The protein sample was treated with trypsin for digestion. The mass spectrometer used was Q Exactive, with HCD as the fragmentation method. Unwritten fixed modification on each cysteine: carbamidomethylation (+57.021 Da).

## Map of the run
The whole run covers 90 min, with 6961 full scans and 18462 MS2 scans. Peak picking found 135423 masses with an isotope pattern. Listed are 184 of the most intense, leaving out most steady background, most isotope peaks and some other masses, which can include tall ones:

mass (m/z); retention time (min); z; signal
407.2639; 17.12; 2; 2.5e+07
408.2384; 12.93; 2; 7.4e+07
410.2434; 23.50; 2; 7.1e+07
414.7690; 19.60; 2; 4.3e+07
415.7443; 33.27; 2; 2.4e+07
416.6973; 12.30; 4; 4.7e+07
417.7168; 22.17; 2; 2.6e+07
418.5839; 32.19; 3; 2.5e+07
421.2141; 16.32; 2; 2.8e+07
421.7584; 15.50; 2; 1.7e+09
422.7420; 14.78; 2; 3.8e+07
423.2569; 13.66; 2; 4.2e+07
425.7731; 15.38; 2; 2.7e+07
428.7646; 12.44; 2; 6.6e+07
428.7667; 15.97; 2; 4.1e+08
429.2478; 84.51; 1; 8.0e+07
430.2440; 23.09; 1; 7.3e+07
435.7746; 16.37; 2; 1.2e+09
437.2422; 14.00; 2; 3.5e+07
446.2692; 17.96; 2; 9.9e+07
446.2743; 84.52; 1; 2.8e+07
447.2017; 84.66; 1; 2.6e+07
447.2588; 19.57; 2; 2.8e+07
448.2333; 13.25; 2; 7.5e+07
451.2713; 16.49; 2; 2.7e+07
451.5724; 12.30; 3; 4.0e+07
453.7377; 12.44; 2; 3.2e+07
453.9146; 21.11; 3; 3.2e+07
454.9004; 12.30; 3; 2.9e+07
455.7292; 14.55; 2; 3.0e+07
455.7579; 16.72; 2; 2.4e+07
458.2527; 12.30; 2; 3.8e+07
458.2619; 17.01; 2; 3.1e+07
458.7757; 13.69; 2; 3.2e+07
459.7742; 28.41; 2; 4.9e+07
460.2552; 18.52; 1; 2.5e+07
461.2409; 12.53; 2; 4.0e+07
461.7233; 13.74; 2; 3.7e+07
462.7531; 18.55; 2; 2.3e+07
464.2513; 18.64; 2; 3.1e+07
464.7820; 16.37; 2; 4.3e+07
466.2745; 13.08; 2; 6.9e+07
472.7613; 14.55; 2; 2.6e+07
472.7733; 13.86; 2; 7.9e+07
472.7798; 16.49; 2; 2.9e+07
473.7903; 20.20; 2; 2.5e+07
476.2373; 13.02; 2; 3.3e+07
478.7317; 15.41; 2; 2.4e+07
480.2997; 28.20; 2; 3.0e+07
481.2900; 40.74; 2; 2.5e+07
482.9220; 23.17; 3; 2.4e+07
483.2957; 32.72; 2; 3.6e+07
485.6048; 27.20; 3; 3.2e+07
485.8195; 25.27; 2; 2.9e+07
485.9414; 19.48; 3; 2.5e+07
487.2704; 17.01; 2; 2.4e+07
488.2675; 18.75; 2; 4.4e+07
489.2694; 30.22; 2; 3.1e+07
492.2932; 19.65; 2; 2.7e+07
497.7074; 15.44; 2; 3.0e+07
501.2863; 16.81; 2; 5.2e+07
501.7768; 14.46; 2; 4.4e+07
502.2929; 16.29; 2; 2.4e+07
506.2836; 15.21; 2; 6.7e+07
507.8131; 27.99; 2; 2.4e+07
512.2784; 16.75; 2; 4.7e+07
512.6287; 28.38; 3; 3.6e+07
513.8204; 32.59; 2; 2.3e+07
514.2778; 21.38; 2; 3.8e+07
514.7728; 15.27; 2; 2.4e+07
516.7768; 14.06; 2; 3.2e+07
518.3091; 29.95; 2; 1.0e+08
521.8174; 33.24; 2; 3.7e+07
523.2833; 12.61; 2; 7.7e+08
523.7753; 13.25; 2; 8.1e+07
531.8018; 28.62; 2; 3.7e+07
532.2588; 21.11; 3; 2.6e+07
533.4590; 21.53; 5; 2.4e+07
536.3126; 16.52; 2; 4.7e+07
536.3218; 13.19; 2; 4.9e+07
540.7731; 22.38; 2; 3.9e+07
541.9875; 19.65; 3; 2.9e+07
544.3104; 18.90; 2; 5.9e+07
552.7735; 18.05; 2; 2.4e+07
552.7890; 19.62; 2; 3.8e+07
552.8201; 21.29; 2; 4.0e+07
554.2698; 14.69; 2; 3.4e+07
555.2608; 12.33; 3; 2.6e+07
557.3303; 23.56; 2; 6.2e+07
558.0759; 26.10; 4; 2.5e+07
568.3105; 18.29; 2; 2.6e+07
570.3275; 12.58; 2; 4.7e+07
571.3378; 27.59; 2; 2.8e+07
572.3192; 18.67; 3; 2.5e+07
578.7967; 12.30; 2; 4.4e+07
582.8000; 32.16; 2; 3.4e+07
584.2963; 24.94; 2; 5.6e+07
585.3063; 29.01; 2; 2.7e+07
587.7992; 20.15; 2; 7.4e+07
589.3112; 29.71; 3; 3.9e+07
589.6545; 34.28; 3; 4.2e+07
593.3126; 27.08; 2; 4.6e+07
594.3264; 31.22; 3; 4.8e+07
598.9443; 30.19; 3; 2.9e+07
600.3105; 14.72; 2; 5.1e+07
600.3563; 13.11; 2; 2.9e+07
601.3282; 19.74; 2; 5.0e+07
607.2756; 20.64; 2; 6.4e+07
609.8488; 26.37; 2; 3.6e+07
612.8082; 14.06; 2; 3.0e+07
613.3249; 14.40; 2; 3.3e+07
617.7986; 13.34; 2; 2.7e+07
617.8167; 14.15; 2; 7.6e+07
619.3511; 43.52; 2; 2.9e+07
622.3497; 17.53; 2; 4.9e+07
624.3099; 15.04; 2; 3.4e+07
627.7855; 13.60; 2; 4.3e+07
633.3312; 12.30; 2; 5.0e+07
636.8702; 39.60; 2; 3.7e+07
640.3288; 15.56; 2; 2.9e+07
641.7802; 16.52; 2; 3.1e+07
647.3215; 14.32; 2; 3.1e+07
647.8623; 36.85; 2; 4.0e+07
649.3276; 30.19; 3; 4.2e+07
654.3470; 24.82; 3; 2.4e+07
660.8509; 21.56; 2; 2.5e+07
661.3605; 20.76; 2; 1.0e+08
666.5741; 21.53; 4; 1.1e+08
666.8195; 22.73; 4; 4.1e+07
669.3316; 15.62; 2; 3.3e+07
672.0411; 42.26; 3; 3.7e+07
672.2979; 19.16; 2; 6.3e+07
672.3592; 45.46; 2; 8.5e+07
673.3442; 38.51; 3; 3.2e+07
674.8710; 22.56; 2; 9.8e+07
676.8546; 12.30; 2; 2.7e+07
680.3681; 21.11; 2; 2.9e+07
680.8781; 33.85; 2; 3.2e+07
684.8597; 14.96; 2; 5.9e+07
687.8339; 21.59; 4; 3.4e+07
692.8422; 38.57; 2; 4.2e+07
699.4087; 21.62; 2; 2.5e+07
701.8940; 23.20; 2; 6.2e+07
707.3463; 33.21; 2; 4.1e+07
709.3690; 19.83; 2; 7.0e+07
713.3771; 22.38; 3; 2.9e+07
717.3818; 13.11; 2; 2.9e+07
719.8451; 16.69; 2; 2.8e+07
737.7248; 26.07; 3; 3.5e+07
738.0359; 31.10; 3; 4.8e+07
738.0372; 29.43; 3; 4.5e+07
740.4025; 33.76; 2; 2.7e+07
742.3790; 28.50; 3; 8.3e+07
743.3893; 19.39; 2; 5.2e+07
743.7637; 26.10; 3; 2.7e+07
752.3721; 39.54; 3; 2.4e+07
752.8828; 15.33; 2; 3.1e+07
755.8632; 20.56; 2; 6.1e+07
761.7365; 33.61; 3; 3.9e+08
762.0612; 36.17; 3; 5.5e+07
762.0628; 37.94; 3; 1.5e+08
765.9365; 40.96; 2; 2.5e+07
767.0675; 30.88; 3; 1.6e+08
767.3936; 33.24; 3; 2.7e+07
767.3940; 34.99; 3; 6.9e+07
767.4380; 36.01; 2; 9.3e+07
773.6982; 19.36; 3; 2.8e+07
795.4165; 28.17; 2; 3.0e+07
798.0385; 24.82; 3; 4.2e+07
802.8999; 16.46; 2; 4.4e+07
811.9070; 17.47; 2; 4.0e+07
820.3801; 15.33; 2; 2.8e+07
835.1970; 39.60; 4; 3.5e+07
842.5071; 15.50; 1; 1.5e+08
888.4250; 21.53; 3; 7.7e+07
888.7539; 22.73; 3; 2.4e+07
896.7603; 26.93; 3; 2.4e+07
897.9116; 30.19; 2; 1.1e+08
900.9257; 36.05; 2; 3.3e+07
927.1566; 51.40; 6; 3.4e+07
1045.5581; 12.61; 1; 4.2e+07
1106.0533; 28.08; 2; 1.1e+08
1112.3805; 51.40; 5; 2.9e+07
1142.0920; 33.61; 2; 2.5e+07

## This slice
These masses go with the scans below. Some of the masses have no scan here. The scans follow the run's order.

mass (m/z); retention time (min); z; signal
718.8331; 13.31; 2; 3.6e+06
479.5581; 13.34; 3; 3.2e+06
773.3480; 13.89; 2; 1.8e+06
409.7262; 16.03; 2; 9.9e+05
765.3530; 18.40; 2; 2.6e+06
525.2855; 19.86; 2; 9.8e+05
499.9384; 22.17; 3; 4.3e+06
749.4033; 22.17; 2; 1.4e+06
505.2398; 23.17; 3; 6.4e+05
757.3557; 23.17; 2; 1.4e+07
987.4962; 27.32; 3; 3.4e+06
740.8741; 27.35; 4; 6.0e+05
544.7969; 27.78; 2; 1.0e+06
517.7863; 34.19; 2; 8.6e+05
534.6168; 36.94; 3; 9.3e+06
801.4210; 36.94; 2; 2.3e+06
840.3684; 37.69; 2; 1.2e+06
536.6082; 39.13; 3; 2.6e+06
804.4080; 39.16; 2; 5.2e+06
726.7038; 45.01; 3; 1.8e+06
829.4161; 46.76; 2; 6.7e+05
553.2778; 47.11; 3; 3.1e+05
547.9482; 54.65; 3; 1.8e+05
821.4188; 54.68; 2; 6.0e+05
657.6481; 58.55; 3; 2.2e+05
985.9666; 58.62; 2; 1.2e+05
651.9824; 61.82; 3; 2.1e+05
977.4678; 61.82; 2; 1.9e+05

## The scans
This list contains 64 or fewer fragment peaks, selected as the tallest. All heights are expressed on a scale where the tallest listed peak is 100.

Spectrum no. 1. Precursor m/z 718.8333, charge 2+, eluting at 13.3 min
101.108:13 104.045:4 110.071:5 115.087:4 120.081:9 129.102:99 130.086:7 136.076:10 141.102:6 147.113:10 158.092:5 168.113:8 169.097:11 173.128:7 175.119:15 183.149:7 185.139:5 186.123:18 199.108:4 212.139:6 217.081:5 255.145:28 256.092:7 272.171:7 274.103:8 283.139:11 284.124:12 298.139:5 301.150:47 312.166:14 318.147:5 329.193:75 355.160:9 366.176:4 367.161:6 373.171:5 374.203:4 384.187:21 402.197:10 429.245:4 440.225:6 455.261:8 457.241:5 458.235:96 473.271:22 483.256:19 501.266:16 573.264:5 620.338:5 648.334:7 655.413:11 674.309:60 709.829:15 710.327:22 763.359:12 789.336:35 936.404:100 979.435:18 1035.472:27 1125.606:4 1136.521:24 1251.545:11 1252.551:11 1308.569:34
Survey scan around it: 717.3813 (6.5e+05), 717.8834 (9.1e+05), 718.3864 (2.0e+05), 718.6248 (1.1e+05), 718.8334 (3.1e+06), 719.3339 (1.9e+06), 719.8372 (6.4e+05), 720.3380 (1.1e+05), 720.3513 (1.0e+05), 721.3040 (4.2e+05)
Labelled peaks: [(175.12, "y1 +R"), (272.17, "y2 +P"), (329.19, "y3 +G"), (458.24, "y4 +E"), (573.26, "y5 +D"), (674.31, "y6 +T"), (789.34, "y7 +D"), (936.40, "y8 +F"), (1035.47, "y9 +V"), (1136.52, "y10 +T"), (1251.55, "y11 +D"), (1308.57, "y12 +G"), (186.12, "b2 +KG"), (301.15, "b3 +D"), (402.20, "b4 +T"), (501.27, "b5 +V"), (648.33, "b6 +F"), (763.36, "b7 +D"), (979.44, "b9 +TD"), (158.09, "y1-17"), (255.15, "y2-17"), (312.17, "y3-17"), (440.23, "y4-18"), (168.11, "b2-18"), (169.10, "b2-17"), (283.14, "b3-18"), (284.12, "b3-17"), (384.19, "b4-18"), (483.26, "b5-18"), (101.11, "a1"), (374.20, "a4"), (473.27, "a5"), (620.34, "a6"), (709.83, "p-18^2"), (710.33, "p-17^2"), (217.08, "int. DT"), (256.09, "int. GDT-18"), (274.10, "int. GDT"), (373.17, "int. GDTV"), (120.08, "immonium F"), (1252.55, "y11 isotope")]
Peptide candidates:
  KGDTVFDTDEGPR [90%]

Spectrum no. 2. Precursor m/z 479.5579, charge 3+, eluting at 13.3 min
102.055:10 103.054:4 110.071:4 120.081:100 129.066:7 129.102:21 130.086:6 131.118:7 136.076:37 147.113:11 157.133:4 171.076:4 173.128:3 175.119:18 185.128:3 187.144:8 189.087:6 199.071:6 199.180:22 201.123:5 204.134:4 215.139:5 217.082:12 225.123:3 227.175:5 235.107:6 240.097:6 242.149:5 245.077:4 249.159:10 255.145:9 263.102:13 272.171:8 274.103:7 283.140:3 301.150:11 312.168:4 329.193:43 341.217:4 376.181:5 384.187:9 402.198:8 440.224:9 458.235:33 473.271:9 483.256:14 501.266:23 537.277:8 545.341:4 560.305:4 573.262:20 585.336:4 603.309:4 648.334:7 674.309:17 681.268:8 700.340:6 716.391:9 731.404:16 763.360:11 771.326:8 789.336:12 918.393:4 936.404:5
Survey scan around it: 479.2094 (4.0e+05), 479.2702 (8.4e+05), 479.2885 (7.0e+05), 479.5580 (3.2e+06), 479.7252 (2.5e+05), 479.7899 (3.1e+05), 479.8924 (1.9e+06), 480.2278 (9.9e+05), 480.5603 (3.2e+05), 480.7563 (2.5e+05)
Same neutral mass as scan 1, at another charge and at about the same time. Recurring here: that scan's y1, y2, y3, y4, y5, y6, y7 and y8.
Labelled peaks: [(175.12, "y1 +R"), (272.17, "y2 +P"), (329.19, "y3 +G"), (458.24, "y4 +E"), (573.26, "y5 +D"), (674.31, "y6 +T"), (789.34, "y7 +D"), (936.40, "y8 +F"), (301.15, "b3 +KGD"), (402.20, "b4 +T"), (501.27, "b5 +V"), (648.33, "b6 +F"), (763.36, "b7 +D"), (255.15, "y2-17"), (312.17, "y3-17"), (440.22, "y4-18"), (771.33, "y7-18"), (918.39, "y8-18"), (283.14, "b3-18"), (384.19, "b4-18"), (483.26, "b5-18"), (473.27, "a5"), (173.13, "int. TV-28"), (189.09, "int. DT-28"), (199.07, "int. DT-18"), (201.12, "int. TV"), (217.08, "int. DT"), (235.11, "int. FD-28"), (245.08, "int. DE"), (263.10, "int. FD"), (274.10, "int. GDT"), (102.06, "immonium E"), (120.08, "immonium F")]
Peptide candidates:
  KGDTVFDTDEGPR [90%]

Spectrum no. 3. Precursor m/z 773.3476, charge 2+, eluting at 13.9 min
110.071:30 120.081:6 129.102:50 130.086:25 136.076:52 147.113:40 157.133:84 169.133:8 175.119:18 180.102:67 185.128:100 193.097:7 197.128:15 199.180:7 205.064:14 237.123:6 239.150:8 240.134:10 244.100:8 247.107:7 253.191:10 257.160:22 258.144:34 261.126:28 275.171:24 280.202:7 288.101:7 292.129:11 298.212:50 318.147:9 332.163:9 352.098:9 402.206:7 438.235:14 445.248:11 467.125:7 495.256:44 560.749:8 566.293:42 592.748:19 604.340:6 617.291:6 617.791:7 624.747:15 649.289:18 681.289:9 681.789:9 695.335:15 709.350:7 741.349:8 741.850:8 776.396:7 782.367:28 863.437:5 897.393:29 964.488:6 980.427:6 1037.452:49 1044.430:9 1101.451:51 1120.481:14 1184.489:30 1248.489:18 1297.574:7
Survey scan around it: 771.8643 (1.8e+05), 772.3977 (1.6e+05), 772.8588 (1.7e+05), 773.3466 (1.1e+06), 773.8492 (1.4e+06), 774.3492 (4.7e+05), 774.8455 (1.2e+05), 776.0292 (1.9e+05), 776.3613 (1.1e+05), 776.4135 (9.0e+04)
Labelled peaks: [(147.11, "y1 +K"), (275.17, "y2 +Q"), (438.24, "y3 +Y"), (495.26, "y4 +G"), (566.29, "y5 +A"), (695.34, "y6 +E"), (782.37, "y7 +S"), (897.39, "y8 +D"), (1044.43, "y9 +M[+15.9949]"), (1101.45, "y10 +G"), (1248.49, "y11 +M[+15.9949]"), (624.75, "y11^2"), (681.29, "y12^2 +I"), (185.13, "b2 +AL"), (298.21, "b3 +I"), (445.25, "b4 +M[+15.9949]"), (129.10, "y1-18"), (130.09, "y1-17"), (257.16, "y2-18"), (258.14, "y2-17"), (980.43, "y9-64"), (1037.45, "y10-64"), (1184.49, "y11-64"), (592.75, "y11-64^2"), (1297.57, "y12-64"), (649.29, "y12-64^2"), (280.20, "b3-18"), (157.13, "a2"), (741.35, "p-64^2"), (205.06, "int. M[+15.9949]G"), (261.13, "int. IM[+15.9949]"), (292.13, "int. YQ"), (318.15, "int. IM[+15.9949]G"), (352.10, "int. M[+15.9949]GM[+15.9949]"), (467.13, "int. M[+15.9949]GM[+15.9949]D"), (136.08, "immonium Y"), (681.79, "y12^2 isotope"), (741.85, "p-64^2 isotope")]
Peptide candidates:
  ALIM[+15.9949]GM[+15.9949]DSEAGYQK [99%]

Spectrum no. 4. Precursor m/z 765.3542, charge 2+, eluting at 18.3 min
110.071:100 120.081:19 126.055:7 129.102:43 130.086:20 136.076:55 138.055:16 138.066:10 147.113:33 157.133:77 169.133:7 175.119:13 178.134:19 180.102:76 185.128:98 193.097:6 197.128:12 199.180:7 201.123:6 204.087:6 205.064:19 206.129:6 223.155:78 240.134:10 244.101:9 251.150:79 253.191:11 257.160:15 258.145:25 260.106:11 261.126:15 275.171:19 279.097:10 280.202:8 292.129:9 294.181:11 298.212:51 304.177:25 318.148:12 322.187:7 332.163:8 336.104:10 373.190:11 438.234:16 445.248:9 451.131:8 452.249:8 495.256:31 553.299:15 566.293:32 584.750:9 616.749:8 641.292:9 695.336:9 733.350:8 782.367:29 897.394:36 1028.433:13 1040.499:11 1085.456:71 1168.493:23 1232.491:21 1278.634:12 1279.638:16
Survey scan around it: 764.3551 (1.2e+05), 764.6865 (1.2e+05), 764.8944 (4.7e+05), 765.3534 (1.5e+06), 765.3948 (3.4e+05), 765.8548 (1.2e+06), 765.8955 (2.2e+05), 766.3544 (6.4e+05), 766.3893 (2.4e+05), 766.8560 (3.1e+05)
Against scan 3, this peptide measures about 15.99 Da lighter. The peaks in common include that scan's y1, y2, y3, y4, y5, y6, y7 and y8. Moved by the same mass, divided by the ion's charge: scan 3's y9 to 1028.43, y10 to 1085.46, y11 to 1232.49, y11^2 to 616.75.
Labelled peaks: [(147.11, "y1 +K"), (275.17, "y2 +Q"), (438.23, "y3 +Y"), (495.26, "y4 +G"), (566.29, "y5 +A"), (695.34, "y6 +E"), (782.37, "y7 +S"), (897.39, "y8 +D"), (1028.43, "y9 +M"), (1085.46, "y10 +G"), (1232.49, "y11 +M[+15.9949]"), (616.75, "y11^2"), (185.13, "b2 +AL"), (298.21, "b3 +I"), (445.25, "b4 +M[+15.9949]"), (129.10, "y1-18"), (130.09, "y1-17"), (257.16, "y2-18"), (258.15, "y2-17"), (1168.49, "y11-64"), (584.75, "y11-64^2"), (280.20, "b3-18"), (157.13, "a2"), (733.35, "p-64^2"), (205.06, "int. M[+15.9949]G"), (261.13, "int. IM[+15.9949]"), (292.13, "int. YQ"), (318.15, "int. IM[+15.9949]G"), (336.10, "int. M[+15.9949]GM"), (451.13, "int. M[+15.9949]GMD"), (136.08, "immonium Y")]
Peptide candidates:
  ALIM[+15.9949]GMDSEAGYQK [99%]

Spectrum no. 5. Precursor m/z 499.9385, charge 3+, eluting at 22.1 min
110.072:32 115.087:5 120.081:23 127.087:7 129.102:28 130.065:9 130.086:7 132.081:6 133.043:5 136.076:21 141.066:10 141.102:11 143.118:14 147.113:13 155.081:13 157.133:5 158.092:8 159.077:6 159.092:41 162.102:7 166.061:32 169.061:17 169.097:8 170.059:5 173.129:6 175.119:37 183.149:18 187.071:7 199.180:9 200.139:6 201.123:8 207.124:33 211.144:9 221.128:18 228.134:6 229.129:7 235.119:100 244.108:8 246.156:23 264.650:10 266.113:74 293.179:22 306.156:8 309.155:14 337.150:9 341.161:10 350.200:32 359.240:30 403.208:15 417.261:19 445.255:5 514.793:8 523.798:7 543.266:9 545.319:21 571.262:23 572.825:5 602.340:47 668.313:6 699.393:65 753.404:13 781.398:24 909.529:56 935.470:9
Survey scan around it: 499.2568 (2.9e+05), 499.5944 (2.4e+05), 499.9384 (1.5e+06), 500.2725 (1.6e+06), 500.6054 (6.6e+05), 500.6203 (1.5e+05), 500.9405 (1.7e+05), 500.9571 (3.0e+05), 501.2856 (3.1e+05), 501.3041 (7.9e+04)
Labelled peaks: [(175.12, "y1 +R"), (246.16, "y2 +A"), (359.24, "y3 +L"), (545.32, "y4 +W"), (602.34, "y5 +G"), (699.39, "y6 +P"), (350.20, "y6^2"), (909.53, "y8 +PL"), (523.80, "y9^2 +H"), (187.07, "b2 +EG"), (158.09, "y1-17"), (229.13, "y2-17"), (264.65, "y4-17^2"), (169.06, "b2-18"), (266.11, "b3-18"), (337.15, "b4-18"), (571.26, "b6-18"), (668.31, "b7-18"), (781.40, "b8-18"), (935.47, "b10-18"), (159.08, "a2"), (127.09, "int. GP-28"), (141.10, "int. PA-28"), (155.08, "int. GP"), (169.10, "int. PA"), (183.15, "int. PL-28"), (207.12, "int. PH-28"), (211.14, "int. PL"), (235.12, "int. PH"), (244.11, "int. GW"), (306.16, "int. APH"), (341.16, "int. PGW"), (403.21, "int. PAPH"), (445.26, "int. PHPL"), (110.07, "immonium H"), (159.09, "immonium W")]
Peptide candidates:
  EGPAPHPLPGWLAR [99%]

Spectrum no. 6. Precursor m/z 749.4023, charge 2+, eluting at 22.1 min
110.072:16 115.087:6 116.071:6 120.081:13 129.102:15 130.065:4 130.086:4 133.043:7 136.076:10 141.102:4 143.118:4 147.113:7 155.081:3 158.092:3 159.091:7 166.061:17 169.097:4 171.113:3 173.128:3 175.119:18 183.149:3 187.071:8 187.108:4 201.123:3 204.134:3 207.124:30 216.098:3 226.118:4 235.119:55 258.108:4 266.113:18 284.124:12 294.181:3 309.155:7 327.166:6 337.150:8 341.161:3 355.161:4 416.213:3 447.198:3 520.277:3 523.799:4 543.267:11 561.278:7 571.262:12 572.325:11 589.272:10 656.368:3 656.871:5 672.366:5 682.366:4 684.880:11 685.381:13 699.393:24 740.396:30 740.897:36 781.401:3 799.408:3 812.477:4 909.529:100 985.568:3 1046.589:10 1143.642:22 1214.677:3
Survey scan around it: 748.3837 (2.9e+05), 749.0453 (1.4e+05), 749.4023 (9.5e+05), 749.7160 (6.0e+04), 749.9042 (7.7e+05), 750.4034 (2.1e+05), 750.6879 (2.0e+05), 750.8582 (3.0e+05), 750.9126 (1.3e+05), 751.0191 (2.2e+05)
Same neutral mass as scan 5, in a different charge state and at about the same time. Shared peaks include that scan's b2, y1, y6, y8 and y9^2.
Labelled peaks: [(175.12, "y1 +R"), (699.39, "y6"), (812.48, "y7 +L"), (909.53, "y8 +P"), (1046.59, "y9 +H"), (523.80, "y9^2"), (1143.64, "y10 +P"), (572.33, "y10^2"), (1214.68, "y11 +A"), (656.37, "y12^2 +P"), (684.88, "y13^2 +G"), (187.07, "b2 +EG"), (284.12, "b3 +P"), (355.16, "b4 +A"), (589.27, "b6 +PH"), (799.41, "b8 +PL"), (158.09, "y1-17"), (682.37, "y6-17"), (266.11, "b3-18"), (337.15, "b4-18"), (571.26, "b6-18"), (781.40, "b8-18"), (561.28, "b11-18^2"), (327.17, "a4"), (740.40, "p-18^2"), (141.10, "int. PA-28"), (155.08, "int. GP"), (169.10, "int. PA"), (207.12, "int. PH-28"), (226.12, "int. GPA"), (235.12, "int. PH"), (341.16, "int. PGW"), (110.07, "immonium H"), (159.09, "immonium W"), (685.38, "y13^2 isotope"), (740.90, "p-18^2 isotope")]
Peptide candidates:
  EGPAPHPLPGWLAR [99%]

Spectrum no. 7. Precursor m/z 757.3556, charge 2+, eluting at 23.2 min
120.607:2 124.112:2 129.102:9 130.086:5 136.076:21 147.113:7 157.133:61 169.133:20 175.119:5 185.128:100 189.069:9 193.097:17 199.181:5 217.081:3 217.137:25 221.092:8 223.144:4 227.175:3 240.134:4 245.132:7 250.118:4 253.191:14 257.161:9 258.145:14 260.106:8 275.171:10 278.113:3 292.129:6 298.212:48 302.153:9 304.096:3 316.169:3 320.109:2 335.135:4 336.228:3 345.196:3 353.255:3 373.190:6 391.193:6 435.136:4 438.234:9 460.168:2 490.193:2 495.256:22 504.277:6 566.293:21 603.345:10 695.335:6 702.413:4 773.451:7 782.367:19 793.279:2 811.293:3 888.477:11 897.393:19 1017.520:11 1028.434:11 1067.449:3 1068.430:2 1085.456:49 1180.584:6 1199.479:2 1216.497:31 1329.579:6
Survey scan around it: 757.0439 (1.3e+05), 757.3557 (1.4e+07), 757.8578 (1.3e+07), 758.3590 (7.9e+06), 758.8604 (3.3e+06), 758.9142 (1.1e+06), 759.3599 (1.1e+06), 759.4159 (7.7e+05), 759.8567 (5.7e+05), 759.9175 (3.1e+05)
Against scan 4, the neutral mass is about 16.00 Da lighter. Recurring here: scan 4's y3, y4, y5, y6, y7, y8, y9 and y10. Moved by the same mass: that scan's y11 to 1216.50.
Labelled peaks: [(147.11, "y1 +K"), (275.17, "y2 +Q"), (438.23, "y3 +Y"), (495.26, "y4 +G"), (566.29, "y5 +A"), (695.34, "y6 +E"), (782.37, "y7 +S"), (897.39, "y8 +D"), (1028.43, "y9 +M"), (1085.46, "y10 +G"), (1216.50, "y11 +M"), (1329.58, "y12 +I"), (185.13, "b2 +AL"), (298.21, "b3 +I"), (129.10, "y1-18"), (130.09, "y1-17"), (257.16, "y2-18"), (258.15, "y2-17"), (1067.45, "y10-18"), (1068.43, "y10-17"), (1199.48, "y11-17"), (157.13, "a2"), (189.07, "int. MG"), (193.10, "int. GY-28"), (199.18, "int. LI-28"), (217.08, "int. SE"), (217.14, "int. IM-28"), (221.09, "int. GY"), (227.18, "int. LI"), (245.13, "int. IM"), (292.13, "int. YQ"), (302.15, "int. IMG"), (304.10, "int. GMD"), (320.11, "int. MGM"), (435.14, "int. MGMD"), (136.08, "immonium Y")]
Peptide candidates:
  ALIMGMDSEAGYQK [99%]

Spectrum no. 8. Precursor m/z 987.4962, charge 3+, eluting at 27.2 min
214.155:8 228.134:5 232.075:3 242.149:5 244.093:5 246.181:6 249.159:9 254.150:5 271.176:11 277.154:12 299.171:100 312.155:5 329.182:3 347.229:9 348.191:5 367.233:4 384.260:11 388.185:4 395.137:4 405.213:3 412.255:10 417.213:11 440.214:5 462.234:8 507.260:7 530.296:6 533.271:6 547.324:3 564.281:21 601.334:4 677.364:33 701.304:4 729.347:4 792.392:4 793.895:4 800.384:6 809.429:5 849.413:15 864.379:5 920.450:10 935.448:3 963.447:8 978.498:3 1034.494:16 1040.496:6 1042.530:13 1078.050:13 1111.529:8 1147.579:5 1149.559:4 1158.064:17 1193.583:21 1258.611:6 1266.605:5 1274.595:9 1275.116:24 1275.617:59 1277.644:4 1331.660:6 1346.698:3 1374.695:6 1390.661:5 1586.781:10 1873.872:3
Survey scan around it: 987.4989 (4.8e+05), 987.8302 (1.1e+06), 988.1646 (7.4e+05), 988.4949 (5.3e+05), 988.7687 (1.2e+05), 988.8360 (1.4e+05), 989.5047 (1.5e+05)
Labelled peaks: [(246.18, "y2 +VK"), (347.23, "y3 +T"), (507.26, "y4 +C"), (564.28, "y5 +G"), (677.36, "y6 +I"), (792.39, "y7 +D"), (849.41, "y8 +G"), (920.45, "y9 +A"), (1034.49, "y10 +N"), (1147.58, "y11 +L"), (1390.66, "y13 +DQ"), (1586.78, "y15 +PV"), (793.90, "y15^2"), (978.50, "y18^2 +NRV"), (1042.53, "y20^2 +GA"), (1078.05, "y21^2 +A"), (1158.06, "y22^2 +C"), (1193.58, "y23^2 +A"), (1275.12, "y24^2 +Y"), (1331.66, "y25^2 +I"), (299.17, "b3 +IGQ"), (412.26, "b4 +I"), (1275.62, "b12"), (1374.70, "b13 +V"), (388.19, "y7-17^2"), (1149.56, "y22-17^2"), (1266.61, "y24-17^2"), (271.18, "a3"), (384.26, "a4"), (1346.70, "a13"), (214.16, "int. QI-28"), (228.13, "int. LN"), (232.08, "int. AC"), (242.15, "int. QI"), (244.09, "int. DQ"), (249.16, "int. IY-28"), (277.15, "int. IY"), (312.16, "int. PVD"), (348.19, "int. IYA"), (395.14, "int. YAC"), (405.21, "int. QIY"), (440.21, "int. PVDQ"), (462.23, "int. GQIY")]
Peptide candidates:
  IGQIYACAGANRVPVDQLNAGDIGCTVK [99%]

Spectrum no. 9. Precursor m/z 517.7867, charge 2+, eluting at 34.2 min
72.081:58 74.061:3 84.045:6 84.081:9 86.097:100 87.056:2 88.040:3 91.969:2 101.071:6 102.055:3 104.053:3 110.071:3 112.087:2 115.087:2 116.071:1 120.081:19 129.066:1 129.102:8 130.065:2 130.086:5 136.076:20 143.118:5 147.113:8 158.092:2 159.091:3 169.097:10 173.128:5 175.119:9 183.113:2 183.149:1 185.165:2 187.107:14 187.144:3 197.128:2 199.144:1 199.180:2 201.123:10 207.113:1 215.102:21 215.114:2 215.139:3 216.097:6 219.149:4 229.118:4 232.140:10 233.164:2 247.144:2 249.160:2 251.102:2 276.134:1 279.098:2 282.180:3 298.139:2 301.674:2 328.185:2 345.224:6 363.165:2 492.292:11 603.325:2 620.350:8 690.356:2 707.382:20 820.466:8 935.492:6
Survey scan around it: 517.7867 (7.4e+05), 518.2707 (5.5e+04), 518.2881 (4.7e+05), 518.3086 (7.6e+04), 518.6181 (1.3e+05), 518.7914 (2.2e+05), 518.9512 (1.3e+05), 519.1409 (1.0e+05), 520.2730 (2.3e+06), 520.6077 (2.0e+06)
Labelled peaks: [(175.12, "y1 +R"), (232.14, "y2 +G"), (345.22, "y3 +I"), (492.29, "y4 +F"), (620.35, "y5 +Q"), (707.38, "y6 +S"), (820.47, "y7 +L"), (935.49, "y8 +D"), (215.10, "b2 +VD"), (328.19, "b3 +L"), (158.09, "y1-17"), (215.11, "y2-17"), (603.33, "y5-17"), (187.11, "a2"), (173.13, "int. LS-28"), (183.11, "int. LS-18"), (201.12, "int. LS"), (216.10, "int. SQ"), (229.12, "int. DL"), (276.13, "int. QF"), (363.17, "int. SQF"), (72.08, "immonium V"), (84.05, "immonium Q-17"), (86.10, "immonium L/I"), (88.04, "immonium D"), (101.07, "immonium Q"), (112.09, "immonium R-17"), (120.08, "immonium F")]
Peptide candidates:
  VDLSQFIGR [99%]

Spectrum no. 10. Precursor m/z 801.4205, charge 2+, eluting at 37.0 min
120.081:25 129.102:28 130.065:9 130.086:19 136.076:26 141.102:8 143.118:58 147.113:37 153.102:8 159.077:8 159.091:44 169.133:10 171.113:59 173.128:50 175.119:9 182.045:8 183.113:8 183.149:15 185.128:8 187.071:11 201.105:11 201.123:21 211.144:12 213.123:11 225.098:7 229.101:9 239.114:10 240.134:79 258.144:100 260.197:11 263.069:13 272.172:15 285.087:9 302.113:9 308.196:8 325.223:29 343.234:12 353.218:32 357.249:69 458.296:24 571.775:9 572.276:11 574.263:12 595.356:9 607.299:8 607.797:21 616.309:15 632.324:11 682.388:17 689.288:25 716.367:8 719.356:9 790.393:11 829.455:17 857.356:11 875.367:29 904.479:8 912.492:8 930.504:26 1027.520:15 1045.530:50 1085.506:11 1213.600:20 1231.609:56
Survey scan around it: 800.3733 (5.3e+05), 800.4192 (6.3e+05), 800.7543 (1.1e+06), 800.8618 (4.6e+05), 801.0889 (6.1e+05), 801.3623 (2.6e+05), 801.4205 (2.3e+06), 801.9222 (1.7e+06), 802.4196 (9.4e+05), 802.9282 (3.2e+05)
Labelled peaks: [(147.11, "y1 +K"), (260.20, "y2 +L"), (357.25, "y3 +P"), (458.30, "y4 +T"), (595.36, "y5 +H"), (682.39, "y6 +S"), (829.46, "y7 +F"), (930.50, "y8 +T"), (1045.53, "y9 +D"), (1231.61, "y10 +W"), (616.31, "y10^2"), (716.37, "y12^2 +SI"), (171.11, "b2 +GL"), (258.14, "b3 +S"), (129.10, "y1-18"), (130.09, "y1-17"), (912.49, "y8-18"), (1027.52, "y9-18"), (1213.60, "y10-18"), (607.30, "y10-18^2"), (607.80, "y10-17^2"), (153.10, "b2-18"), (240.13, "b3-18"), (353.22, "b4-18"), (719.36, "b13-18^2"), (143.12, "a2"), (173.13, "int. LS-28"), (183.11, "int. LS-18"), (183.15, "int. PL-28"), (201.12, "int. LS"), (211.14, "int. PL"), (225.10, "int. SH"), (239.11, "int. HT"), (302.11, "int. WD"), (120.08, "immonium F"), (159.09, "immonium W")]
Peptide candidates:
  GLSIWDTFSHTPLK [99%]

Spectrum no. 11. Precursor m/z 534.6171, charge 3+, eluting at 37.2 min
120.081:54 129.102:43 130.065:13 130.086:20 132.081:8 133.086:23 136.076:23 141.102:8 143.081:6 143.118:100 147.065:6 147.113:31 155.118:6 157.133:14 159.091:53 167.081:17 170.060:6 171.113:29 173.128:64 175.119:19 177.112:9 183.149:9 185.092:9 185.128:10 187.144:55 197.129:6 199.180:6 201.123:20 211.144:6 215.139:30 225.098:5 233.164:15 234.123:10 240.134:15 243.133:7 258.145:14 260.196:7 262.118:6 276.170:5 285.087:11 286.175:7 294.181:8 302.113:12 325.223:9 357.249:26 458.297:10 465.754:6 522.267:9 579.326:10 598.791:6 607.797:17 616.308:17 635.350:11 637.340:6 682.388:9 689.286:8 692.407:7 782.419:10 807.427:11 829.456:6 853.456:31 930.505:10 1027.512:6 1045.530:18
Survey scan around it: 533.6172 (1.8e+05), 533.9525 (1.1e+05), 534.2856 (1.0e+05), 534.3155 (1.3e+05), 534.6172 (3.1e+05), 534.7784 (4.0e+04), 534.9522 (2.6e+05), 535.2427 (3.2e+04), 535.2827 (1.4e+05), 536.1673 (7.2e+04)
Same neutral mass as scan 10, in a different charge state and at about the same time. The peaks in common include that scan's y2, y3, y4, y6, y7, y8, y9 and y10^2.
Labelled peaks: [(147.11, "y1 +K"), (260.20, "y2 +L"), (357.25, "y3 +P"), (458.30, "y4 +T"), (682.39, "y6 +SH"), (829.46, "y7 +F"), (930.51, "y8 +T"), (465.75, "y8^2"), (1045.53, "y9 +D"), (616.31, "y10^2 +W"), (171.11, "b2 +GL"), (258.15, "b3 +S"), (129.10, "y1-18"), (130.09, "y1-17"), (1027.51, "y9-18"), (607.80, "y10-17^2"), (240.13, "b3-18"), (143.12, "a2"), (173.13, "int. LS-28"), (183.15, "int. PL-28"), (201.12, "int. LS"), (211.14, "int. PL"), (225.10, "int. SH"), (302.11, "int. WD"), (120.08, "immonium F"), (159.09, "immonium W")]
Peptide candidates:
  GLSIWDTFSHTPLK [99%]

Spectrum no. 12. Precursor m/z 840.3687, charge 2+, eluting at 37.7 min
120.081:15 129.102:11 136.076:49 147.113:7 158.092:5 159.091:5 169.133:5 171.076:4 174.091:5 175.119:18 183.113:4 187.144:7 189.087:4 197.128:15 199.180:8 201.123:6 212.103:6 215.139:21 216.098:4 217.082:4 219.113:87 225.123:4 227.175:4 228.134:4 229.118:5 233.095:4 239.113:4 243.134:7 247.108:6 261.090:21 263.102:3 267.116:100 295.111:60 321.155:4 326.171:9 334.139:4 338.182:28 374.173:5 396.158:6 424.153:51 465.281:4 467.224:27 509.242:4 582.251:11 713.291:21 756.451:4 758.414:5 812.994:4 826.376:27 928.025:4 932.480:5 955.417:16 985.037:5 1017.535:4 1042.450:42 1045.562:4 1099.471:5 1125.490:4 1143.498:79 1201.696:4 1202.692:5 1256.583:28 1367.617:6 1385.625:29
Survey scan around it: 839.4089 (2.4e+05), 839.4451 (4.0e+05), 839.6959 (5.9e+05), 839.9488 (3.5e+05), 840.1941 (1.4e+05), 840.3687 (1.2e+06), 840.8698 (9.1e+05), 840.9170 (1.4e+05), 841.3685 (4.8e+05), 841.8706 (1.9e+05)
Labelled peaks: [(175.12, "y1 +R"), (338.18, "y2 +Y"), (467.22, "y3 +E"), (582.25, "y4 +D"), (713.29, "y5 +M"), (826.38, "y6 +L"), (955.42, "y7 +E"), (1042.45, "y8 +S"), (1143.50, "y9 +T"), (1256.58, "y10 +I"), (1385.63, "y11 +E"), (295.11, "b2 +YM"), (424.15, "b3 +E"), (158.09, "y1-17"), (321.16, "y2-17"), (1125.49, "y9-18"), (1367.62, "y11-18"), (267.12, "a2"), (396.16, "a3"), (171.08, "int. TS-18"), (187.14, "int. IT-28"), (189.09, "int. TS"), (197.13, "int. IT-18"), (215.14, "int. IT"), (217.08, "int. SE"), (225.12, "int. EI-18"), (233.10, "int. ME-28"), (243.13, "int. EI"), (261.09, "int. ME"), (374.17, "int. MEI"), (136.08, "immonium Y")]
Peptide candidates:
  YMEITSELMDEYR [50%]
  YMEITSEIMDEYR [50%]
Mass alone cannot separate the I and L versions.

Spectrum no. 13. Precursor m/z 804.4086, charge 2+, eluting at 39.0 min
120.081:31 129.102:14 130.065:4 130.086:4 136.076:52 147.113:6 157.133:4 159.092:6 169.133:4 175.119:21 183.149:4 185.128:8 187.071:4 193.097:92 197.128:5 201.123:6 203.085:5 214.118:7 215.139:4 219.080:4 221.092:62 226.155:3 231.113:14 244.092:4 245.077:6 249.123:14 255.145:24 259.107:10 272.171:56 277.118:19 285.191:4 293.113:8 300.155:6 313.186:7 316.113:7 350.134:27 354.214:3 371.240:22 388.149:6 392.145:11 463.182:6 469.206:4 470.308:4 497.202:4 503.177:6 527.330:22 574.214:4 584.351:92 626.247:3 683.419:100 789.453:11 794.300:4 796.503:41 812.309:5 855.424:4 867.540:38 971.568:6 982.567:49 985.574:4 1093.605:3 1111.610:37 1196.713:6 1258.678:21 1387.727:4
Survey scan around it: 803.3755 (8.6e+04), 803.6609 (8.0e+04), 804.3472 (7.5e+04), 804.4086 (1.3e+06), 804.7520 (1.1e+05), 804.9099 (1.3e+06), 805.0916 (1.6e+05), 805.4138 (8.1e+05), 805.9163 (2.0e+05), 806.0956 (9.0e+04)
Labelled peaks: [(175.12, "y1 +R"), (272.17, "y2 +P"), (371.24, "y3 +V"), (470.31, "y4 +V"), (527.33, "y5 +G"), (584.35, "y6 +G"), (683.42, "y7 +V"), (796.50, "y8 +I"), (867.54, "y9 +A"), (982.57, "y10 +D"), (1111.61, "y11 +E"), (1258.68, "y12 +F"), (1387.73, "y13 +E"), (221.09, "b2 +GY"), (350.13, "b3 +E"), (497.20, "b4 +F"), (626.25, "b5 +E"), (812.31, "b7 +DA"), (255.15, "y2-17"), (354.21, "y3-17"), (1093.61, "y11-18"), (794.30, "b7-18"), (193.10, "a2"), (469.21, "a4"), (157.13, "int. AI-28"), (169.13, "int. VP-28"), (185.13, "int. AI"), (187.07, "int. DA"), (197.13, "int. VP"), (214.12, "int. VGG"), (245.08, "int. ED"), (249.12, "int. EF-28"), (259.11, "int. EF-18"), (277.12, "int. EF"), (293.11, "int. YE"), (300.16, "int. DAI"), (313.19, "int. VGGV"), (316.11, "int. EDA"), (392.15, "int. FED"), (463.18, "int. FEDA"), (120.08, "immonium F"), (136.08, "immonium Y")]
Peptide candidates:
  GYEFEDAIVGGVVPR [99%]

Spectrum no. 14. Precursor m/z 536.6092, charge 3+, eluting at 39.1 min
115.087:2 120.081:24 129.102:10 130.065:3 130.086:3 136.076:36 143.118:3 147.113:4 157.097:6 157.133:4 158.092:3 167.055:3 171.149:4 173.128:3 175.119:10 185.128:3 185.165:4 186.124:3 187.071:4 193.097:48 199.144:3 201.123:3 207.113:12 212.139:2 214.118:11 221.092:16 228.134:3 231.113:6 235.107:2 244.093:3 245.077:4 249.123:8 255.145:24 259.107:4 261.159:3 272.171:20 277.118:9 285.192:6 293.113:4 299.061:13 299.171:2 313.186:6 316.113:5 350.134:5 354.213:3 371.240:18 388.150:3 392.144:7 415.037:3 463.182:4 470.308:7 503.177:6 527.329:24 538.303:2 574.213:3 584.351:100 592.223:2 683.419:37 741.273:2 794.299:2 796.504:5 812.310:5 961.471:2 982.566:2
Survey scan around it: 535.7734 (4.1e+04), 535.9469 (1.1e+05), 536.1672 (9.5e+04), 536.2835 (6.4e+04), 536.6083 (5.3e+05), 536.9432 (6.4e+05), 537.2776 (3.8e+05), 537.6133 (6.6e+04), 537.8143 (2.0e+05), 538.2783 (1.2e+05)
The same neutral mass as scan 13, at another charge and at about the same time. The peaks in common include that scan's y2, y3, y4, y5, y6, y7, y8 and y10.
Labelled peaks: [(175.12, "y1 +R"), (272.17, "y2 +P"), (371.24, "y3 +V"), (186.12, "y3^2"), (470.31, "y4 +V"), (527.33, "y5 +G"), (584.35, "y6 +G"), (683.42, "y7 +V"), (796.50, "y8 +I"), (982.57, "y10 +DA"), (221.09, "b2 +GY"), (350.13, "b3 +E"), (741.27, "b6 +FED"), (812.31, "b7 +A"), (158.09, "y1-17"), (255.15, "y2-17"), (354.21, "y3-17"), (794.30, "b7-18"), (193.10, "a2"), (129.10, "int. VG-28"), (157.10, "int. VG"), (157.13, "int. AI-28"), (171.15, "int. VV-28"), (185.13, "int. AI"), (187.07, "int. DA"), (199.14, "int. VV"), (214.12, "int. VGG"), (245.08, "int. ED"), (249.12, "int. EF-28"), (259.11, "int. EF-18"), (277.12, "int. EF"), (293.11, "int. YE"), (313.19, "int. VGGV"), (316.11, "int. EDA"), (392.14, "int. FED"), (463.18, "int. FEDA"), (120.08, "immonium F"), (136.08, "immonium Y")]
Peptide candidates:
  GYEFEDAIVGGVVPR [99%]

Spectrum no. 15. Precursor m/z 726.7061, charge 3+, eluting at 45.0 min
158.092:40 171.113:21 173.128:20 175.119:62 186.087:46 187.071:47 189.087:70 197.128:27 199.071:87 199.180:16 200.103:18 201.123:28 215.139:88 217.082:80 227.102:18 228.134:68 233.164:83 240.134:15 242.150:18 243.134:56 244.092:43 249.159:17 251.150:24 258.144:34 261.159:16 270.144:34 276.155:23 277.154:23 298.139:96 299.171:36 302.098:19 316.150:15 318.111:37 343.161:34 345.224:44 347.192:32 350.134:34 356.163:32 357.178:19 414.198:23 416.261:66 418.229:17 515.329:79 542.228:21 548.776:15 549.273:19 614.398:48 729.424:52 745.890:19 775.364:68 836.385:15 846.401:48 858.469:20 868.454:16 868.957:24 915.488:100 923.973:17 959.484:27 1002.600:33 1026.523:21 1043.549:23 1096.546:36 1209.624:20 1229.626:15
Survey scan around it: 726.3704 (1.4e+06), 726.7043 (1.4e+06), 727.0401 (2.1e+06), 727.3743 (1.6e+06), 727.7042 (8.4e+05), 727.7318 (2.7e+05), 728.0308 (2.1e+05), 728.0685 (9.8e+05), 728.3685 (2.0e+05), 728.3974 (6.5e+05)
Labelled peaks: [(175.12, "y1 +R"), (345.22, "y3 +GI"), (416.26, "y4 +A"), (515.33, "y5 +V"), (614.40, "y6 +V"), (729.42, "y7 +D"), (858.47, "y8 +E"), (915.49, "y9 +G"), (1043.55, "y10 +Q"), (959.48, "y18^2"), (261.16, "b2 +LF"), (158.09, "y1-17"), (1026.52, "y10-17"), (233.16, "a2"), (228.13, "int. VAG"), (242.15, "int. AGI"), (299.17, "int. INA"), (302.10, "int. GED"), (350.13, "int. GEY")]
Peptide candidates:
  LFNGEYLINAQGEDVVAGIR [90%]

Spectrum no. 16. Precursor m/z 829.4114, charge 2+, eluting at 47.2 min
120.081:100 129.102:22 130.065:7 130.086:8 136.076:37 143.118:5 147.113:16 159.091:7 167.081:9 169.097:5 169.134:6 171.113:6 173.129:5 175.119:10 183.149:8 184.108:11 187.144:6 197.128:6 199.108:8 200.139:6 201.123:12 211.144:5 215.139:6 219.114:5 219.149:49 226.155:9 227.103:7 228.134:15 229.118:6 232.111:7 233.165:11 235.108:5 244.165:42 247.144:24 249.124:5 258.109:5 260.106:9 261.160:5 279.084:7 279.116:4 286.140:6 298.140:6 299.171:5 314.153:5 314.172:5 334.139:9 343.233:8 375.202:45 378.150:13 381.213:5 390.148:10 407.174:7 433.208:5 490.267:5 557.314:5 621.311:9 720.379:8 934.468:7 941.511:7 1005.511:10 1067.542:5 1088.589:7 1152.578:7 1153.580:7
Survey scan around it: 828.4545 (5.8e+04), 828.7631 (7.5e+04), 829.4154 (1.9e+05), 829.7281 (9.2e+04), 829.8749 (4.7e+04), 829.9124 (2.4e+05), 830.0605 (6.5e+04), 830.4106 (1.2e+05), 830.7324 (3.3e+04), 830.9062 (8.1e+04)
Labelled peaks: [(147.11, "y1 +K"), (244.17, "y2 +P"), (343.23, "y3 +V"), (490.27, "y4 +M[+15.9949]"), (621.31, "y5 +M"), (720.38, "y6 +V"), (934.47, "y8 +DV"), (1005.51, "y9 +A"), (1152.58, "y10 +F"), (247.14, "b2 +FV"), (375.20, "b3 +Q"), (129.10, "y1-18"), (130.09, "y1-17"), (226.16, "y2-18"), (557.31, "y5-64"), (941.51, "y9-64"), (219.15, "a2"), (169.13, "int. VP-28"), (197.13, "int. VP"), (200.14, "int. VQ-28"), (219.11, "int. FA"), (228.13, "int. VQ"), (232.11, "int. QM-28"), (260.11, "int. QM"), (279.08, "int. MM[+15.9949]"), (279.12, "int. MF"), (286.14, "int. ADV"), (314.17, "int. DVV"), (334.14, "int. FAD"), (378.15, "int. VMM[+15.9949]"), (407.17, "int. QMF"), (433.21, "int. FADV"), (120.08, "immonium F"), (1153.58, "y10 isotope")]
Peptide candidates:
  FVQMFADVVMM[+15.9949]VPK [90%]
  FVQMFADVVM[+15.9949]MVPK [10%]
Too few site-determining ions to place the modification firmly.

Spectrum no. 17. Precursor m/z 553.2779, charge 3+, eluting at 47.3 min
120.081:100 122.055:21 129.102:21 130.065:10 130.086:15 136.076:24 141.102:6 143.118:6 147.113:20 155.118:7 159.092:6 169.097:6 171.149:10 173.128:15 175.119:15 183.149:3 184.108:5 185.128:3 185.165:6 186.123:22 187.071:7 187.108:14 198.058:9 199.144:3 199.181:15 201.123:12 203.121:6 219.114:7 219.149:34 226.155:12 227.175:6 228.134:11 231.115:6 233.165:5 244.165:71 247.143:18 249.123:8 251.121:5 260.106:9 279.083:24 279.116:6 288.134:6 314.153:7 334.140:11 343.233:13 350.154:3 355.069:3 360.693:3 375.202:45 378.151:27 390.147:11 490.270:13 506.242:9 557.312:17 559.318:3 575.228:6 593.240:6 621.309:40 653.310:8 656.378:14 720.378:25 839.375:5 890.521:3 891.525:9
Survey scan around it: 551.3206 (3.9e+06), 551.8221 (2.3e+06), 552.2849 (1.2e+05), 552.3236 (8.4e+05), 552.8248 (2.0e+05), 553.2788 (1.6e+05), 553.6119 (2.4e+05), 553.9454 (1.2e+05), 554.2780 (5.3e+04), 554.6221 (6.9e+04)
Same neutral mass as scan 16, in a different charge state and at about the same time. Recurring here: scan 16's b2, b3, y1, y2, y3, y4, y5 and y6.
Labelled peaks: [(147.11, "y1 +K"), (244.17, "y2 +P"), (343.23, "y3 +V"), (490.27, "y4 +M[+15.9949]"), (621.31, "y5 +M"), (720.38, "y6 +V"), (360.69, "y6^2"), (247.14, "b2 +FV"), (375.20, "b3 +Q"), (506.24, "b4 +M"), (653.31, "b5 +F"), (839.38, "b7 +AD"), (129.10, "y1-18"), (130.09, "y1-17"), (226.16, "y2-18"), (557.31, "y5-64"), (656.38, "y6-64"), (219.15, "a2"), (171.15, "int. VV-28"), (187.07, "int. AD"), (199.14, "int. VV"), (203.12, "int. VM-28"), (219.11, "int. FA"), (228.13, "int. VQ"), (231.12, "int. VM"), (251.12, "int. MF-28"), (260.11, "int. QM"), (279.08, "int. MM[+15.9949]"), (279.12, "int. MF"), (334.14, "int. FAD"), (350.15, "int. MFA"), (378.15, "int. VMM[+15.9949]"), (120.08, "immonium F")]
Peptide candidates:
  FVQMFADVVMM[+15.9949]VPK [95%]

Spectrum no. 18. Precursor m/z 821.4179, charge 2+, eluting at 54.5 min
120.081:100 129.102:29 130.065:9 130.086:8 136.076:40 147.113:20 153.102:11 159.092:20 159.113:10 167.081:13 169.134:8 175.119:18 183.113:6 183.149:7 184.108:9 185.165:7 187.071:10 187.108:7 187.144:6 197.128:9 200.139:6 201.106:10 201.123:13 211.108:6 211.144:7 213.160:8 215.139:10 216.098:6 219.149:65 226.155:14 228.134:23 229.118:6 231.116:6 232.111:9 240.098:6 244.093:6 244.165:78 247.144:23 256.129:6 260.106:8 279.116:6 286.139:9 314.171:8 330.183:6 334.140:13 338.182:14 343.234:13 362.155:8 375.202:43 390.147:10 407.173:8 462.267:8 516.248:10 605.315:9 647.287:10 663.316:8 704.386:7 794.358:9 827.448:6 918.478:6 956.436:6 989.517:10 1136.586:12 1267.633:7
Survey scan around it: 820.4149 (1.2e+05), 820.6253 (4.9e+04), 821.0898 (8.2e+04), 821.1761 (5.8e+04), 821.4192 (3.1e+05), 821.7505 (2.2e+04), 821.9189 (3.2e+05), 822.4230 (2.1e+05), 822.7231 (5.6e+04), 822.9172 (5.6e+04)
Relative to scan 16, this peptide measures about 15.99 Da lighter. Recurring here: that scan's b2, b3, y1, y2 and y3. Shifted by that mass: scan 16's y5 to 605.32, y6 to 704.39, y8 to 918.48, y9 to 989.52, y10 to 1136.59.
Labelled peaks: [(147.11, "y1 +K"), (244.17, "y2 +P"), (343.23, "y3 +V"), (605.32, "y5 +MM"), (704.39, "y6 +V"), (918.48, "y8 +DV"), (989.52, "y9 +A"), (1136.59, "y10 +F"), (1267.63, "y11 +M"), (247.14, "b2 +FV"), (375.20, "b3 +Q"), (129.10, "y1-18"), (130.09, "y1-17"), (226.16, "y2-18"), (219.15, "a2"), (169.13, "int. VP-28"), (187.07, "int. AD"), (197.13, "int. VP"), (200.14, "int. VQ-28"), (228.13, "int. VQ"), (231.12, "int. VM"), (232.11, "int. QM-28"), (260.11, "int. QM"), (279.12, "int. MF"), (286.14, "int. ADV"), (314.17, "int. DVV"), (330.18, "int. VVM"), (334.14, "int. FAD"), (362.16, "int. VMM"), (407.17, "int. QMF"), (120.08, "immonium F")]
Peptide candidates:
  FVQMFADVVMMVPK [99%]

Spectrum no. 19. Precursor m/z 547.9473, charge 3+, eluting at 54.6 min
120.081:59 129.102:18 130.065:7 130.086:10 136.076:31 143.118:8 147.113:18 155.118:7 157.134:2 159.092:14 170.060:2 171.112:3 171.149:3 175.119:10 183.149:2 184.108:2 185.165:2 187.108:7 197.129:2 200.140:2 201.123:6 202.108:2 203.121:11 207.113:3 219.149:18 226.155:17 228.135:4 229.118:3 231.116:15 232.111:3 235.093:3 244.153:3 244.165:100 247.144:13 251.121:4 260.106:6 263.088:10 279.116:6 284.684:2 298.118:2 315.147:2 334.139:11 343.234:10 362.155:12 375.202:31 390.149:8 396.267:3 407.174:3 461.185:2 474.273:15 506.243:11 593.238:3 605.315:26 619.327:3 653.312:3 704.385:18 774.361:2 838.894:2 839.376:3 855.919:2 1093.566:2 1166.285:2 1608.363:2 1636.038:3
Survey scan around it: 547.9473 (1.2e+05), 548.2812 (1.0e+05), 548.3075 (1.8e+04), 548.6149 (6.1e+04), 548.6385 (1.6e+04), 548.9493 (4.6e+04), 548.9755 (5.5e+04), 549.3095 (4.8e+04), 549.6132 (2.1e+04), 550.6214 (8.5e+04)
Same neutral mass as scan 18, in a different charge state and at about the same time. The peaks in common include that scan's b2, b3, y1, y2, y3, y5 and y6.
Labelled peaks: [(147.11, "y1 +K"), (244.17, "y2 +P"), (343.23, "y3 +V"), (474.27, "y4 +M"), (605.32, "y5 +M"), (704.39, "y6 +V"), (247.14, "b2 +FV"), (375.20, "b3 +Q"), (506.24, "b4 +M"), (653.31, "b5 +F"), (839.38, "b7 +AD"), (129.10, "y1-18"), (130.09, "y1-17"), (226.16, "y2-18"), (219.15, "a2"), (197.13, "int. VP"), (200.14, "int. VQ-28"), (203.12, "int. VM-28"), (228.14, "int. VQ"), (231.12, "int. VM"), (232.11, "int. QM-28"), (235.09, "int. MM-28"), (251.12, "int. MF-28"), (260.11, "int. QM"), (263.09, "int. MM"), (279.12, "int. MF"), (334.14, "int. FAD"), (362.16, "int. VMM"), (407.17, "int. QMF"), (120.08, "immonium F")]
Peptide candidates:
  FVQMFADVVMMVPK [99%]

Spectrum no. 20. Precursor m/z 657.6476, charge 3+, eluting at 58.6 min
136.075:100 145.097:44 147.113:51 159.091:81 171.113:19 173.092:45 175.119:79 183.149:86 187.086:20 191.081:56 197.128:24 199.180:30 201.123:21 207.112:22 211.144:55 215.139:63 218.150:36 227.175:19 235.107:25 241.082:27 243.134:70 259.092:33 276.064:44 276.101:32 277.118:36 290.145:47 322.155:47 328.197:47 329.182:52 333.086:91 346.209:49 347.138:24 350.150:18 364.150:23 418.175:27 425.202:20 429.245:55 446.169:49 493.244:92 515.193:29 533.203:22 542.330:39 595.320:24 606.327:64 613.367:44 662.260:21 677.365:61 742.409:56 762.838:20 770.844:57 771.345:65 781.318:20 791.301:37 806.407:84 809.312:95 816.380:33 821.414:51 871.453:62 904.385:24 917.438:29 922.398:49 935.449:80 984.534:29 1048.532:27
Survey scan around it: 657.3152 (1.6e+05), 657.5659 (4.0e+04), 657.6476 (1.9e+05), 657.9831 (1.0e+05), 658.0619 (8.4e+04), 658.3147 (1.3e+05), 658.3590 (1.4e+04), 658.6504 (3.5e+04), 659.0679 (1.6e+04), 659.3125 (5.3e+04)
Labelled peaks: [(147.11, "y1 +K"), (218.15, "y2 +A"), (346.21, "y3 +Q"), (493.24, "y4 +M[+15.9949]"), (606.33, "y5 +L"), (677.37, "y6 +A"), (806.41, "y7 +E"), (935.45, "y8 +E"), (1048.53, "y9 +L"), (276.06, "b2 +CD"), (333.09, "b3 +G"), (446.17, "b4 +L"), (533.20, "b5 +S"), (809.31, "b7 +FE"), (922.40, "b8 +I"), (201.12, "y2-17"), (328.20, "y3-18"), (329.18, "y3-17"), (429.25, "y4-64"), (542.33, "y5-64"), (613.37, "y6-64"), (742.41, "y7-64"), (871.45, "y8-64"), (917.44, "y8-18"), (984.53, "y9-64"), (515.19, "b5-18"), (662.26, "b6-18"), (791.30, "b7-18"), (904.39, "b8-18"), (418.18, "a4"), (781.32, "a7"), (347.14, "int. M[+15.9949]QA"), (364.15, "int. SFE")]
Peptide candidates:
  CDGLSFEILEEALM[+15.9949]QAK isolated at M+1 [99%]

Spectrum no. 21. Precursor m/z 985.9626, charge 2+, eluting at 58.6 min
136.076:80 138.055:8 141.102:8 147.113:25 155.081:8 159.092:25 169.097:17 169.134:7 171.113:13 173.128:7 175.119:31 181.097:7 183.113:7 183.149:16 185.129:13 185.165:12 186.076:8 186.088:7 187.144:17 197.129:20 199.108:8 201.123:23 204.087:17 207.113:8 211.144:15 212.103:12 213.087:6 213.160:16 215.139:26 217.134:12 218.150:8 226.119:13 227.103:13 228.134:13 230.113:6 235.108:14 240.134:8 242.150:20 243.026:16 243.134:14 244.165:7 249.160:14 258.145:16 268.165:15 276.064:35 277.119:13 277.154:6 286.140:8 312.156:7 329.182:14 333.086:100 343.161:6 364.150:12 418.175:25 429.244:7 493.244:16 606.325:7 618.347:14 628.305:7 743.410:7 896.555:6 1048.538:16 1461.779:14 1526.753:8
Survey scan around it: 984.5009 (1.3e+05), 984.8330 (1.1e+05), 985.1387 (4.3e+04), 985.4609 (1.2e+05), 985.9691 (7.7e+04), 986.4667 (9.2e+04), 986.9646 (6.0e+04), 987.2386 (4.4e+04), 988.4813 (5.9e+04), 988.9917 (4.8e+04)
Labelled peaks: [(147.11, "y1 +K"), (218.15, "y2 +A"), (493.24, "y4 +M[+15.9949]Q"), (606.33, "y5 +L"), (1048.54, "y9"), (276.06, "b2 +CD"), (333.09, "b3 +G"), (201.12, "y2-17"), (329.18, "y3-17"), (429.24, "y4-64"), (240.13, "int. GLS-18"), (258.15, "int. GLS"), (286.14, "int. DGL"), (364.15, "int. SFE")]
Peptide candidates:
  CDGLSFEILEEALM[+15.9949]QAK isolated at M+1 [80%]
  something else [20%]

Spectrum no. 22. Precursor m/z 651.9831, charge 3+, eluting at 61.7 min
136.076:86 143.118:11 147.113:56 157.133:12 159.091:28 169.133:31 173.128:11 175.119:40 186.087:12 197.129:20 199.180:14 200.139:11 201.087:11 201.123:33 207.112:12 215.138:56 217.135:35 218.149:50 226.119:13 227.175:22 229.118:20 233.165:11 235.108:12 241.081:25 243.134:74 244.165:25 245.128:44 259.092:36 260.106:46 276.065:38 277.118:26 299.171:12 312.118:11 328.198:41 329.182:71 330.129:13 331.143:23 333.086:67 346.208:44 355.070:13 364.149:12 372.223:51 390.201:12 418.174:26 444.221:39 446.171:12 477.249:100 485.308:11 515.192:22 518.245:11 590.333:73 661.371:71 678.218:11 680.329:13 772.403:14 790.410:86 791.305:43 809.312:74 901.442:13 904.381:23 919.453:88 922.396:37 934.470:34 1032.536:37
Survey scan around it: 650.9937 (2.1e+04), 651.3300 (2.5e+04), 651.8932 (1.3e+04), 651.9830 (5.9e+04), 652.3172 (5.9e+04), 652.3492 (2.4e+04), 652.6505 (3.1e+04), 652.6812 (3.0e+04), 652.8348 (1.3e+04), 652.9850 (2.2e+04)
Labelled peaks: [(147.11, "y1 +K"), (218.15, "y2 +A"), (346.21, "y3 +Q"), (477.25, "y4 +M"), (590.33, "y5 +L"), (661.37, "y6 +A"), (790.41, "y7 +E"), (919.45, "y8 +E"), (1032.54, "y9 +L"), (276.07, "b2 +CD"), (333.09, "b3 +G"), (446.17, "b4 +L"), (809.31, "b7 +SFE"), (922.40, "b8 +I"), (200.14, "y2-18"), (201.12, "y2-17"), (328.20, "y3-18"), (329.18, "y3-17"), (772.40, "y7-18"), (901.44, "y8-18"), (515.19, "b5-18"), (791.31, "b7-18"), (904.38, "b8-18"), (418.17, "a4"), (199.18, "int. IL-28"), (201.09, "int. EA"), (207.11, "int. SF-28"), (215.14, "int. EI-28"), (227.18, "int. IL"), (235.11, "int. SF"), (241.08, "int. EE-18"), (243.13, "int. EI"), (259.09, "int. EE"), (260.11, "int. MQ"), (277.12, "int. FE"), (312.12, "int. EEA-18"), (330.13, "int. EEA"), (331.14, "int. MQA"), (364.15, "int. SFE"), (390.20, "int. FEI")]
Peptide candidates:
  CDGLSFEILEEALMQAK [99%]

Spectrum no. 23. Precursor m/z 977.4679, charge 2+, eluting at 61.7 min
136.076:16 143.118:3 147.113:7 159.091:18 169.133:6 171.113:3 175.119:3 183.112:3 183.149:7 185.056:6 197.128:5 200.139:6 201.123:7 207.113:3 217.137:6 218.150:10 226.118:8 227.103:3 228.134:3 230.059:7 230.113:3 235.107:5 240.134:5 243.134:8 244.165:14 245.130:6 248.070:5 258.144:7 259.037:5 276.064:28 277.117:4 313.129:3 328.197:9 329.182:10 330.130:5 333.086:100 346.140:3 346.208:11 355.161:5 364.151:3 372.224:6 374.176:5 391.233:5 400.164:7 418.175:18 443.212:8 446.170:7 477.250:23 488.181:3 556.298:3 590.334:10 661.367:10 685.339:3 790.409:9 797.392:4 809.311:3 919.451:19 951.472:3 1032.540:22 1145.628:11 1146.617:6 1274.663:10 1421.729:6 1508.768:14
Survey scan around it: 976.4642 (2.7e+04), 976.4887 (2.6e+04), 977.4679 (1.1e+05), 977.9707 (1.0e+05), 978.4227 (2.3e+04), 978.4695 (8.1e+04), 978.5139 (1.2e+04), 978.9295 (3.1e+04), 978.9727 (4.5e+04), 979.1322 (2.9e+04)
Same neutral mass as scan 22, at another charge and at about the same time. Shared peaks include that scan's y2, y3, y4, y5, y6, y7, y8 and y9.
Labelled peaks: [(147.11, "y1 +K"), (218.15, "y2 +A"), (346.21, "y3 +Q"), (477.25, "y4 +M"), (590.33, "y5 +L"), (661.37, "y6 +A"), (790.41, "y7 +E"), (919.45, "y8 +E"), (1032.54, "y9 +L"), (1145.63, "y10 +I"), (1274.66, "y11 +E"), (1421.73, "y12 +F"), (1508.77, "y13 +S"), (276.06, "b2 +CD"), (333.09, "b3 +G"), (446.17, "b4 +L"), (809.31, "b7 +SFE"), (200.14, "y2-18"), (201.12, "y2-17"), (328.20, "y3-18"), (329.18, "y3-17"), (248.07, "a2"), (418.18, "a4"), (143.12, "int. GL-28"), (171.11, "int. GL"), (207.11, "int. SF-28"), (217.14, "int. LM-28"), (235.11, "int. SF"), (240.13, "int. GLS-18"), (243.13, "int. EI"), (245.13, "int. LM"), (258.14, "int. GLS"), (277.12, "int. FE"), (330.13, "int. EEA"), (346.14, "int. SFE-18"), (364.15, "int. SFE"), (443.21, "int. LEEA")]
Peptide candidates:
  CDGLSFEILEEALMQAK [99%]

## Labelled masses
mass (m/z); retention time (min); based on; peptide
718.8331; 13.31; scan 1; KGDTVFDTDEGPR
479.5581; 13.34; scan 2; KGDTVFDTDEGPR
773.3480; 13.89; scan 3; ALIM[+15.9949]GM[+15.9949]DSEAGYQK
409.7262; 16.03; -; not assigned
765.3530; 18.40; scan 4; ALIM[+15.9949]GMDSEAGYQK
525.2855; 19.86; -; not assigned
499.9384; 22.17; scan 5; EGPAPHPLPGWLAR
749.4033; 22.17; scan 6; EGPAPHPLPGWLAR
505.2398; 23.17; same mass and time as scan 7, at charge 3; ALIMGMDSEAGYQK
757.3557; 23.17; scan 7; ALIMGMDSEAGYQK
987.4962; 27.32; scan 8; IGQIYACAGANRVPVDQLNAGDIGCTVK
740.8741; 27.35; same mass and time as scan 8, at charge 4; IGQIYACAGANRVPVDQLNAGDIGCTVK
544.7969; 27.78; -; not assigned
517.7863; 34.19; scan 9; VDLSQFIGR
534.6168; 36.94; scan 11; GLSIWDTFSHTPLK
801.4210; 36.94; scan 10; GLSIWDTFSHTPLK
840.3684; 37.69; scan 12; YMEITSELMDEYR (I or L uncertain)
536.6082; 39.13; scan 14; GYEFEDAIVGGVVPR
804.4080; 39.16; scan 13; GYEFEDAIVGGVVPR
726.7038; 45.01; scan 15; LFNGEYLINAQGEDVVAGIR
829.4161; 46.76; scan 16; FVQMFADVVMM[+15.9949]VPK (site uncertain)
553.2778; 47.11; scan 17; FVQMFADVVMM[+15.9949]VPK
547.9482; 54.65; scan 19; FVQMFADVVMMVPK
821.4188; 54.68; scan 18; FVQMFADVVMMVPK
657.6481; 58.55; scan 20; CDGLSFEILEEALM[+15.9949]QAK isolated at M+1
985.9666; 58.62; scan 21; CDGLSFEILEEALM[+15.9949]QAK isolated at M+1 (uncertain)
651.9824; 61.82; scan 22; CDGLSFEILEEALMQAK
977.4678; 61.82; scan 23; CDGLSFEILEEALMQAK